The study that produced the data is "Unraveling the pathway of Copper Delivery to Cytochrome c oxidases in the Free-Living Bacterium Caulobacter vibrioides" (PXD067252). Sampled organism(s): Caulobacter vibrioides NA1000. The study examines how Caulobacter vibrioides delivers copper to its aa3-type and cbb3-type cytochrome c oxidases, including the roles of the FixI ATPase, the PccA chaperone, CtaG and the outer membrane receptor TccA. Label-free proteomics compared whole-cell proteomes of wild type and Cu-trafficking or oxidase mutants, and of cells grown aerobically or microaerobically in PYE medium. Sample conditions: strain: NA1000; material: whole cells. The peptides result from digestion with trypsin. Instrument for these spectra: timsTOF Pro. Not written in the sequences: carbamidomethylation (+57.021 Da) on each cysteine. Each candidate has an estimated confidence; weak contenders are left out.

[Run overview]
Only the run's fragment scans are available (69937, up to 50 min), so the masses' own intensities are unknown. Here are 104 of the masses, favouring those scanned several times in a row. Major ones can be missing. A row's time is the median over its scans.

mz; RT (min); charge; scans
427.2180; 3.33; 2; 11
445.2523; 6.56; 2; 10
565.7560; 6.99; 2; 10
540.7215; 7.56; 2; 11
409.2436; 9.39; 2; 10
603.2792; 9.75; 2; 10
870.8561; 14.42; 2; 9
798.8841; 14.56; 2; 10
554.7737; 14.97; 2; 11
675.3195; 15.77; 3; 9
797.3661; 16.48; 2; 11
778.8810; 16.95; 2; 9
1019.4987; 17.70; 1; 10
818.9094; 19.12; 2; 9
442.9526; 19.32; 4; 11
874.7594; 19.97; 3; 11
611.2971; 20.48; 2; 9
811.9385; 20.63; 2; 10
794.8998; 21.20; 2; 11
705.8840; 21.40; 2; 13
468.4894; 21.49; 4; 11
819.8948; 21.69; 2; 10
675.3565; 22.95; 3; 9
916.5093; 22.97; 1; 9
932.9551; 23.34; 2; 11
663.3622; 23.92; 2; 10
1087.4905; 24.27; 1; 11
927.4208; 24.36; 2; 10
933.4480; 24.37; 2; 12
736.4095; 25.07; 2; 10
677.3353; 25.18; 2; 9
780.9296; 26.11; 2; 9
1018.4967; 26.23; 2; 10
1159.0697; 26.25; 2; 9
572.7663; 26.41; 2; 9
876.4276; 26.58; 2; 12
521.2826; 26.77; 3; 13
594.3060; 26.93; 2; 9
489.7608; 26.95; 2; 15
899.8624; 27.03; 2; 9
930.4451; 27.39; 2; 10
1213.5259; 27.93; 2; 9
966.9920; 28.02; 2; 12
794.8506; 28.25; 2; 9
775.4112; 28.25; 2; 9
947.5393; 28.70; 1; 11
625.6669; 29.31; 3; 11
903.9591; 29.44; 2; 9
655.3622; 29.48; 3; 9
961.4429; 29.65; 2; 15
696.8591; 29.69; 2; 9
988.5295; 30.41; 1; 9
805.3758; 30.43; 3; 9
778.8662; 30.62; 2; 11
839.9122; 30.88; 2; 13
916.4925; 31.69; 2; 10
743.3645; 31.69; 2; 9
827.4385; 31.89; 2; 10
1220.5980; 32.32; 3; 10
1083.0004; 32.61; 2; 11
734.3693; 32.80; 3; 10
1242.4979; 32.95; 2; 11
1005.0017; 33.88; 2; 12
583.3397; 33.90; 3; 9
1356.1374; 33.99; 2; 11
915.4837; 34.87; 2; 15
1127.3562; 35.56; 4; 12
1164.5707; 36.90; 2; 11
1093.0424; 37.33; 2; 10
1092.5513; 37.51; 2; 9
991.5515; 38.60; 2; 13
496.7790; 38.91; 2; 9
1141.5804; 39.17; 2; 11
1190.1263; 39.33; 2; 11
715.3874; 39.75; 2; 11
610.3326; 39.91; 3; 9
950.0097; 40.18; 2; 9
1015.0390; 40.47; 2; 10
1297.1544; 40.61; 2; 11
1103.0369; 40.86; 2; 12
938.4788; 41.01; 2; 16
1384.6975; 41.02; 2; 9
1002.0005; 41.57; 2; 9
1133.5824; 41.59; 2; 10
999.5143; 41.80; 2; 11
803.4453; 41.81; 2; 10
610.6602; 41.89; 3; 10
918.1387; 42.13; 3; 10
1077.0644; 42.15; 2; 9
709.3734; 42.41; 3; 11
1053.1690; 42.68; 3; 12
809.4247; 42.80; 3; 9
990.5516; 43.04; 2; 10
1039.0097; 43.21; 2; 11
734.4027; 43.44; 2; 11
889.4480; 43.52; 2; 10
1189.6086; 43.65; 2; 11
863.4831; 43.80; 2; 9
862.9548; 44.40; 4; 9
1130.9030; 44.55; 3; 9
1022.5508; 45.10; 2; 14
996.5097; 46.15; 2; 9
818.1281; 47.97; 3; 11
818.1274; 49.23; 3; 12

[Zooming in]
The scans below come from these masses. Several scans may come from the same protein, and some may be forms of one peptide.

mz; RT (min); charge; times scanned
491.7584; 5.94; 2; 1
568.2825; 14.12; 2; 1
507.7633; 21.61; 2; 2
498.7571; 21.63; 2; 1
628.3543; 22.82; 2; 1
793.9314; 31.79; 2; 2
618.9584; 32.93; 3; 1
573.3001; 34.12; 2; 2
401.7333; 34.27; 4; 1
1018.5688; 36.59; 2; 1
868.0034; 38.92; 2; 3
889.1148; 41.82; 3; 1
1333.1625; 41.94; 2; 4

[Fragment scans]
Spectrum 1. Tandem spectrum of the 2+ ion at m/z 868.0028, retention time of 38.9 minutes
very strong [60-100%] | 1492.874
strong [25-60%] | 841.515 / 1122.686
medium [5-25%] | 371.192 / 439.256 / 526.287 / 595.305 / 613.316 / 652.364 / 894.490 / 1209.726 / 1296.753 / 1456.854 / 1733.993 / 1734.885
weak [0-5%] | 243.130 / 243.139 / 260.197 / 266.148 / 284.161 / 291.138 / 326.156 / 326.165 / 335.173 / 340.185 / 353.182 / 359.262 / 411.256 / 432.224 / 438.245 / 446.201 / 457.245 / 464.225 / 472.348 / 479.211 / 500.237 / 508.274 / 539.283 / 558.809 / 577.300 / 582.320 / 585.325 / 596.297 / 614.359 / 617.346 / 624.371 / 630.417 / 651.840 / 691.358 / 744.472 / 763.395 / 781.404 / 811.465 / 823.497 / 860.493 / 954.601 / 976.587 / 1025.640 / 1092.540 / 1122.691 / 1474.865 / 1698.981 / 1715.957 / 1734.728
Putative peptide: LEPVSSPAIPNGTLVIK
Assignment confidence: 99%
Protein: Imidazolonepropionase related amidohydrolase (CCNA_02051, A0A0H3C8U8)
Matched peaks: 260.197 = y2, 359.262 = y3, 472.348 = y4, 630.417 = y6, 744.472 = y7, 841.515 = y8, 954.601 = y9, 1025.640 = y10, 1122.686 = y11, 1209.726 = y12, 1296.753 = y13, 1492.874 = y15, 811.465 = y16^2, 243.130 = b2, 340.185 = b3, 439.256 = b4, 526.287 = b5, 613.316 = b6, 781.404 = b8, 894.490 = b9, 823.497 = y8-18, 1474.865 = y15-18, 508.274 = b5-18, 595.305 = b6-18, 763.395 = b8-18, 585.325 = a6, 266.148 = int(PVS-18), 284.161 = int(PVS), 371.192 = int(PVSS), 539.283 = int(PVSSPA)

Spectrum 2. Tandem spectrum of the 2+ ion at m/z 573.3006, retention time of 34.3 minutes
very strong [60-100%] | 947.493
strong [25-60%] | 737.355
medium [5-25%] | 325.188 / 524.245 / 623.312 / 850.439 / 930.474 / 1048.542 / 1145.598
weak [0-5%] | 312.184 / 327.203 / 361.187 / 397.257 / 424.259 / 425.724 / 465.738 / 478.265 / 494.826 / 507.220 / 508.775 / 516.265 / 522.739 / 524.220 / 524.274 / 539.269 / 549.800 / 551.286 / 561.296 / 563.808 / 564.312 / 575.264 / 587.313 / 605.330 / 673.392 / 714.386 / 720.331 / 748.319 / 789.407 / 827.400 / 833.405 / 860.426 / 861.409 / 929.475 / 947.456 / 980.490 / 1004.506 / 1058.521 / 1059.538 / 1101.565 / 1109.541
Putative peptide: no reliable match

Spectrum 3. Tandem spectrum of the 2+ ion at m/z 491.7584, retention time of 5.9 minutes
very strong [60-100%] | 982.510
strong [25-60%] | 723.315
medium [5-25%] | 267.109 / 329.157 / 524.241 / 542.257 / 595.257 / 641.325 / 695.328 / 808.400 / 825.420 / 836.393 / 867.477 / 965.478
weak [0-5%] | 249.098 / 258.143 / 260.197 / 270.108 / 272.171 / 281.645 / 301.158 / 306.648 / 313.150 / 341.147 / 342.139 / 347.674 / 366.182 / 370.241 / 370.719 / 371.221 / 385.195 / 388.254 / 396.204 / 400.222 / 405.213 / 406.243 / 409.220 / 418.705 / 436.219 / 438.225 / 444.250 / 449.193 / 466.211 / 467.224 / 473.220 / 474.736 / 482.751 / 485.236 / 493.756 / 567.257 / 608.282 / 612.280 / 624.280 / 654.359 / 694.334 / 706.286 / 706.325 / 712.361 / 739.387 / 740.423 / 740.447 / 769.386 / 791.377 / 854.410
Putative peptide: DGRHEQLK
Assignment confidence: 99%
Protein: Imidazolonepropionase related amidohydrolase (CCNA_02051, A0A0H3C8U8)
Matched peaks: 260.197 = y2, 388.254 = y3, 654.359 = y5, 867.477 = y7, 329.157 = b3, 466.211 = b4, 595.257 = b5, 723.315 = b6, 836.393 = b7, 418.705 = b7^2, 449.193 = b4-17, 706.286 = b6-17, 301.158 = a3, 808.400 = a7, 482.751 = p-18^2, 982.510 = p

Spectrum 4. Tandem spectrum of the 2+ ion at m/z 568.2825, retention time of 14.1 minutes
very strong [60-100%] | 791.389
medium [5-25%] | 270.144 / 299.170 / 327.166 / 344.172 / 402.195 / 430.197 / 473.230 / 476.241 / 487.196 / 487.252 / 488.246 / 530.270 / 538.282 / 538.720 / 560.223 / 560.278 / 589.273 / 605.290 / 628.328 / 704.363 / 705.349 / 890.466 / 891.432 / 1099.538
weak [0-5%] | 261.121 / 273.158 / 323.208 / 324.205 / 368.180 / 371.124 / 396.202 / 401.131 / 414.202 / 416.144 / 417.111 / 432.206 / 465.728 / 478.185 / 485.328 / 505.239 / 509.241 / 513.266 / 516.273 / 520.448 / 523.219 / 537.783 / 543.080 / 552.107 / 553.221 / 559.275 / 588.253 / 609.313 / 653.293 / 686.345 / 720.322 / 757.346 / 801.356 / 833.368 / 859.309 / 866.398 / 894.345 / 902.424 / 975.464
Putative peptide: SGTVSVNEQSK
Assignment confidence: 99%
Protein: Oxidoreductase, GMC family (CCNA_00994, A0A0H3C6W7)
Matched peaks: 605.290 = y5, 704.363 = y6, 791.389 = y7, 396.202 = y7^2, 890.466 = y8, 432.206 = b5, 902.424 = b9, 473.230 = y4-18, 588.253 = y5-17, 686.345 = y6-18, 344.172 = y6-17^2, 487.252 = y9-18^2, 327.166 = b4-18, 414.202 = b5-18, 513.266 = b6-18, 757.346 = b8-17, 559.275 = p-18^2, 430.197 = int(SVNE)

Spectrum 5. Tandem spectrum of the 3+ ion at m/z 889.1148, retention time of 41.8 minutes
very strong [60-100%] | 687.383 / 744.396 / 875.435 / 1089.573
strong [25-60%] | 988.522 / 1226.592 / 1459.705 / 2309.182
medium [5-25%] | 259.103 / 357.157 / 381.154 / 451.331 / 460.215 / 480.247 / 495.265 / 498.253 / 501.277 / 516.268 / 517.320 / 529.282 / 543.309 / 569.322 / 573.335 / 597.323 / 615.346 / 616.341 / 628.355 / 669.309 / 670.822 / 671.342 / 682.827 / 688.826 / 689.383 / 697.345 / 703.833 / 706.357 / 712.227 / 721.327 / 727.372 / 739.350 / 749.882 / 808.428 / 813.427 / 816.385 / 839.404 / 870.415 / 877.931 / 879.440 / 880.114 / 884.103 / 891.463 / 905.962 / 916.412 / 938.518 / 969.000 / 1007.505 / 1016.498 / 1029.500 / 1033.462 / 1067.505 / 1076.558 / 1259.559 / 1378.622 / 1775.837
Putative peptide: LAETTVDGTSGGGMVTVTLMGNGELVR
Assignment confidence: 90%
Protein: Nucleoid-associated protein CCNA_00269 (CCNA_00269, B8GYD9)
Matched peaks: 573.335 = y5, 687.383 = y6, 744.396 = y7, 875.435 = y8, 988.522 = y9, 1089.573 = y10, 516.268 = b5, 615.346 = b6, 727.372 = y7-17, 808.428 = y16-18^2, 498.253 = b5-18, 597.323 = b6-18, 870.415 = b9-18, 1259.559 = b14-18, 259.103 = int(SGGG)

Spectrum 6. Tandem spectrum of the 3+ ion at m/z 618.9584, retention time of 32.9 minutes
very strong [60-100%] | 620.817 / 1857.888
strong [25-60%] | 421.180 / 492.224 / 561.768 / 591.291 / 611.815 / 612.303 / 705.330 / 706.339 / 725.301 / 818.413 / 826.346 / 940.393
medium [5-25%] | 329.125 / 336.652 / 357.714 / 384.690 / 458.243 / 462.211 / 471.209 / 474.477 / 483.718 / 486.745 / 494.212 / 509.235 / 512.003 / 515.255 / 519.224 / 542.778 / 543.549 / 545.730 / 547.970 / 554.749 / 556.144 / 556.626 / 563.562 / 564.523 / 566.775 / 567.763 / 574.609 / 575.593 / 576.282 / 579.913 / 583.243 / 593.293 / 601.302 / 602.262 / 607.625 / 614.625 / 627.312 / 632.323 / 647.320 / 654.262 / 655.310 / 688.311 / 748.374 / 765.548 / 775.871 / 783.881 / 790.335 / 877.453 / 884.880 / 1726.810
Putative peptide: GACDLHATGGPLNVADMR
Assignment confidence: 99%
Protein: Oxidoreductase, GMC family (CCNA_00994, A0A0H3C6W7)
Matched peaks: 421.180 = y3, 492.224 = y4, 591.291 = y5, 705.330 = y6, 818.413 = y7, 458.243 = y8^2, 486.745 = y9^2, 515.255 = y10^2, 601.302 = y12^2, 783.881 = y15^2, 1726.810 = y16, 654.262 = b6, 725.301 = b7, 826.346 = b8, 940.393 = b10, 519.224 = b11^2, 688.311 = y6-17, 566.775 = b12-18^2

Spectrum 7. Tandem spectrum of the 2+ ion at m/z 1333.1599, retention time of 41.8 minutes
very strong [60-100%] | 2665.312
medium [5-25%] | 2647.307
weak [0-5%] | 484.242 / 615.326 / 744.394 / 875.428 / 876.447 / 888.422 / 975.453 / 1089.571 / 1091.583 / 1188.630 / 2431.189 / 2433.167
Same neutral mass as scan 5, in a different charge state and at about the same time. Shared peaks include scan 5's y7, y8 and y10.
Putative peptide: LAETTVDGTSGGGMVTVTLMGNGELVR
Assignment confidence: 90%
Protein: Nucleoid-associated protein CCNA_00269 (CCNA_00269, B8GYD9)
Matched peaks: 744.394 = y7, 875.428 = y8, 1089.571 = y10, 1188.630 = y11, 615.326 = b6, 888.422 = b9, 975.453 = b10

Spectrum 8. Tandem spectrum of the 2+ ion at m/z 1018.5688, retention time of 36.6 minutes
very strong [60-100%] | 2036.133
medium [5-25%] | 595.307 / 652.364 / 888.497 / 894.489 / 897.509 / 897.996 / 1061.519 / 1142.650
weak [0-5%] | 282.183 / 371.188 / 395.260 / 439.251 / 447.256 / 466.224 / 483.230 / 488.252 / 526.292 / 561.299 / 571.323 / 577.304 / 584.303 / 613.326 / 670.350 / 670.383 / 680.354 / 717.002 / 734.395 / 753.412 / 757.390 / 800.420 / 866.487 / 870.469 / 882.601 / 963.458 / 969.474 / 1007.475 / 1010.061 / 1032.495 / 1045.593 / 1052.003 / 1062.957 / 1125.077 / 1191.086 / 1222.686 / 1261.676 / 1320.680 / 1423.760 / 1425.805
Against scan 1, the neutral mass is about 301.13 Da heavier. Shared peaks include scan 1's b4, b5, b6 and b9. Moved by the same mass: scan 1's y7 to 1045.593 (y10 here), y8 to 1142.650 (y11 here).
Putative peptide: LEPVSSPAIPN[+0.9840]GTLVIKDGK
Assignment confidence: 70%
Protein: Imidazolonepropionase related amidohydrolase (CCNA_02051, A0A0H3C8U8), if the peptide is right
Matched peaks: 447.256 = y4, 1045.593 = y10, 1142.650 = y11, 897.509 = y18^2, 439.251 = b4, 526.292 = b5, 613.326 = b6, 894.489 = b9, 888.497 = y18-18^2, 595.307 = b6-18, 1010.061 = p-17^2, 2036.133 = p, 282.183 = int(PAI)

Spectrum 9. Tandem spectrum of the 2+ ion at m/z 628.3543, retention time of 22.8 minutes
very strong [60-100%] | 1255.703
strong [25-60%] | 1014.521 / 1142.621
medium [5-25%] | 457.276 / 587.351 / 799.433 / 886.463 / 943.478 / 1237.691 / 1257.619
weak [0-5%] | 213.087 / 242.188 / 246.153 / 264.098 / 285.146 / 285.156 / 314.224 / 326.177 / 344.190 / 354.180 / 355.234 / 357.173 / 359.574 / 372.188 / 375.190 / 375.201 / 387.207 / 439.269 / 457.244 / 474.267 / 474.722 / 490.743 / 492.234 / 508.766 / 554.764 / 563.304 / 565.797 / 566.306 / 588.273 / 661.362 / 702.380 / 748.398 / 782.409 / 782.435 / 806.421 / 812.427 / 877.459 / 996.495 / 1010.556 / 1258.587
Putative peptide: LKAGSPDIVEAR
Assignment confidence: 99%
Protein: Imidazolonepropionase related amidohydrolase (CCNA_02051, A0A0H3C8U8)
Matched peaks: 246.153 = y2, 375.201 = y3, 474.267 = y4, 587.351 = y5, 702.380 = y6, 799.433 = y7, 886.463 = y8, 943.478 = y9, 1014.521 = y10, 1142.621 = y11, 242.188 = b2, 457.276 = b5, 782.435 = b8, 1010.556 = b10, 457.244 = y4-17, 782.409 = y7-17, 996.495 = y10-18, 563.304 = y11-17^2, 439.269 = b5-18, 326.177 = b7-18^2, 1255.703 = p, 213.087 = int(PD), 344.190 = int(KAGS)

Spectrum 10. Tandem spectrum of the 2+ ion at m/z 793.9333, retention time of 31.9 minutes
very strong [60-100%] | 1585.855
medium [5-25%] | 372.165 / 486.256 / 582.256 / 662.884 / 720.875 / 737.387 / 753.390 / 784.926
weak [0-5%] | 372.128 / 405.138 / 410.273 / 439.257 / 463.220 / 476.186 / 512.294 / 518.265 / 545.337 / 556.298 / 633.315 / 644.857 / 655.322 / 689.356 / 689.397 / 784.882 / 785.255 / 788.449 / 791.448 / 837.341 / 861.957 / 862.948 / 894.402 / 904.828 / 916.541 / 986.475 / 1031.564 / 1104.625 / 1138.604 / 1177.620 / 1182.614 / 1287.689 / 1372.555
Putative peptide: IWGQADKVGSLEVGK
Assignment confidence: 99%
Protein: Imidazolonepropionase related amidohydrolase (CCNA_02051, A0A0H3C8U8)
Matched peaks: 545.337 = y5, 788.449 = y8, 916.541 = y9, 1031.564 = y10, 1287.689 = y13, 737.387 = y14^2, 720.875 = b14^2, 1138.604 = b11-17, 784.926 = p-18^2

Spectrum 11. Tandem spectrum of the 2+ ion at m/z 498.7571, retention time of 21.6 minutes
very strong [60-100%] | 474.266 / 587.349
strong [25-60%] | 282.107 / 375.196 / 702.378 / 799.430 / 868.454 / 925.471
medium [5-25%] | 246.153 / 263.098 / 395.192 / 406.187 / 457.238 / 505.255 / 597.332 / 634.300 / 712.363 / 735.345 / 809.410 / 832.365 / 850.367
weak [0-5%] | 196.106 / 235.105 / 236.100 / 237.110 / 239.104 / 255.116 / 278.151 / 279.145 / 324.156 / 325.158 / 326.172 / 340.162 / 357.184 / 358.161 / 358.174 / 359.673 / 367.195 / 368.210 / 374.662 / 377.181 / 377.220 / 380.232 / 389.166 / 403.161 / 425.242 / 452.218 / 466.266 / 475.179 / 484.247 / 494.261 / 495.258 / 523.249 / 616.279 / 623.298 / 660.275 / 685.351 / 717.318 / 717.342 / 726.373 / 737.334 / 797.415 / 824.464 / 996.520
Against scan 9, the neutral mass is about 259.19 Da lighter. Shared peaks include scan 9's y2, y3, y4, y5, y6 and y7. Shifted by that mass: that scan's b8 to 523.249 (b6 here).
Putative peptide: AGS[-18.0106]PDIVEAR
Assignment confidence: 90%
Protein: Imidazolonepropionase related amidohydrolase (CCNA_02051, A0A0H3C8U8)
Matched peaks: 246.153 = y2, 375.196 = y3, 474.266 = y4, 587.349 = y5, 702.378 = y6, 799.430 = y7, 868.454 = y8, 925.471 = y9, 523.249 = b6, 357.184 = y3-18, 358.174 = y3-17, 457.238 = y4-17, 685.351 = y6-17, 495.258 = a6, 282.107 = int(S[-18.0106]PD), 326.172 = int(PDI), 395.192 = int(S[-18.0106]PDI)

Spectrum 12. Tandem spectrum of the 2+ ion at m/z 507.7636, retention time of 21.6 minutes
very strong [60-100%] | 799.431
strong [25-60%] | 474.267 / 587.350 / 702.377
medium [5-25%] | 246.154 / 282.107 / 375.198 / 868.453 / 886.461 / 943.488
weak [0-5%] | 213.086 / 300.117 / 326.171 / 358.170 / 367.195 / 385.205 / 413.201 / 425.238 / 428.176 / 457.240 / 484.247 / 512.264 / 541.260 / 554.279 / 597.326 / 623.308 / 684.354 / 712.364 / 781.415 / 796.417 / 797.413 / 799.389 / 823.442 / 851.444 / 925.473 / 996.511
Compared with scan 11, this peptide measures about 18.01 Da heavier. Shared peaks include scan 11's y2, y3, y4, y5, y6 and y7. Moved by the same mass: scan 11's b6 to 541.260, y8 to 886.461, y9 to 943.488.
Putative peptide: AGSPDIVEAR
Assignment confidence: 99%
Protein: Imidazolonepropionase related amidohydrolase (CCNA_02051, A0A0H3C8U8)
Matched peaks: 246.154 = y2, 375.198 = y3, 474.267 = y4, 587.350 = y5, 702.377 = y6, 799.431 = y7, 886.461 = y8, 943.488 = y9, 428.176 = b5, 541.260 = b6, 358.170 = y3-17, 457.240 = y4-17, 781.415 = y7-18, 868.453 = y8-18, 925.473 = y9-18, 213.086 = int(PD), 282.107 = int(SPD-18), 300.117 = int(SPD), 326.171 = int(PDI), 413.201 = int(SPDI), 425.238 = int(PDIV), 554.279 = int(PDIVE)

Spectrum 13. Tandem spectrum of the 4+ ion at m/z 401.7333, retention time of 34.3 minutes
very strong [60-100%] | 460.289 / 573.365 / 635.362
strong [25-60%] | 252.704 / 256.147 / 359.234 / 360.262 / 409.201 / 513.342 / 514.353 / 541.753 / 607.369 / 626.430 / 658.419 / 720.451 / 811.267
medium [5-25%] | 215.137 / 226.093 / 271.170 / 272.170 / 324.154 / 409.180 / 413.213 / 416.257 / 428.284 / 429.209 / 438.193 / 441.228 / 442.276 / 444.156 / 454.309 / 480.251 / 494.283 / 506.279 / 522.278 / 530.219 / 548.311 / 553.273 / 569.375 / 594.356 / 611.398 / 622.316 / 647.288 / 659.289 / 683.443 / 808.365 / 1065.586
Putative peptide: ALHHYDAIGLLKPR
Assignment confidence: 90%
Protein: HTH-type transcriptional regulator SkgA (skgA, B8H172)
Matched peaks: 272.170 = y2, 513.342 = y4, 626.430 = y5, 683.443 = y6, 622.316 = b5, 808.365 = b7, 441.228 = b4-18

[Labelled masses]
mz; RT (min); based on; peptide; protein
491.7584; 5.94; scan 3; DGRHEQLK; Imidazolonepropionase related amidohydrolase (A0A0H3C8U8)
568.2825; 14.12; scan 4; SGTVSVNEQSK; Oxidoreductase, GMC family (A0A0H3C6W7)
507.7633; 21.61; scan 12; AGSPDIVEAR; Imidazolonepropionase related amidohydrolase (A0A0H3C8U8)
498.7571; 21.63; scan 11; AGS[-18.0106]PDIVEAR; Imidazolonepropionase related amidohydrolase (A0A0H3C8U8)
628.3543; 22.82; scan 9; LKAGSPDIVEAR; Imidazolonepropionase related amidohydrolase (A0A0H3C8U8)
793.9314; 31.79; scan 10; IWGQADKVGSLEVGK; Imidazolonepropionase related amidohydrolase (A0A0H3C8U8)
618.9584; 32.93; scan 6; GACDLHATGGPLNVADMR; Oxidoreductase, GMC family (A0A0H3C6W7)
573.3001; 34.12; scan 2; not assigned; -
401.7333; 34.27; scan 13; ALHHYDAIGLLKPR; skgA
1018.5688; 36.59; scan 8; LEPVSSPAIPN[+0.9840]GTLVIKDGK (uncertain); Imidazolonepropionase related amidohydrolase (A0A0H3C8U8), if the peptide is right
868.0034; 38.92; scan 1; LEPVSSPAIPNGTLVIK; Imidazolonepropionase related amidohydrolase (A0A0H3C8U8)
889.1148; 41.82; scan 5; LAETTVDGTSGGGMVTVTLMGNGELVR; CCNA_00269
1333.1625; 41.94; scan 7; LAETTVDGTSGGGMVTVTLMGNGELVR; CCNA_00269

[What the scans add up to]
- Scans 1, 3, 9, 10, 11 and 12: 5 peptides of Imidazolonepropionase related amidohydrolase (CCNA_02051, A0A0H3C8U8). These scans cover residues 30-46, 179-190, 382-396 and 427-434 of its 450 residues. Scan 8 may belong here too.
- Scans 4 and 6: 2 peptides of Oxidoreductase, GMC family (CCNA_00994, A0A0H3C6W7). These scans cover residues 145-162 and 317-327 of its 555 residues.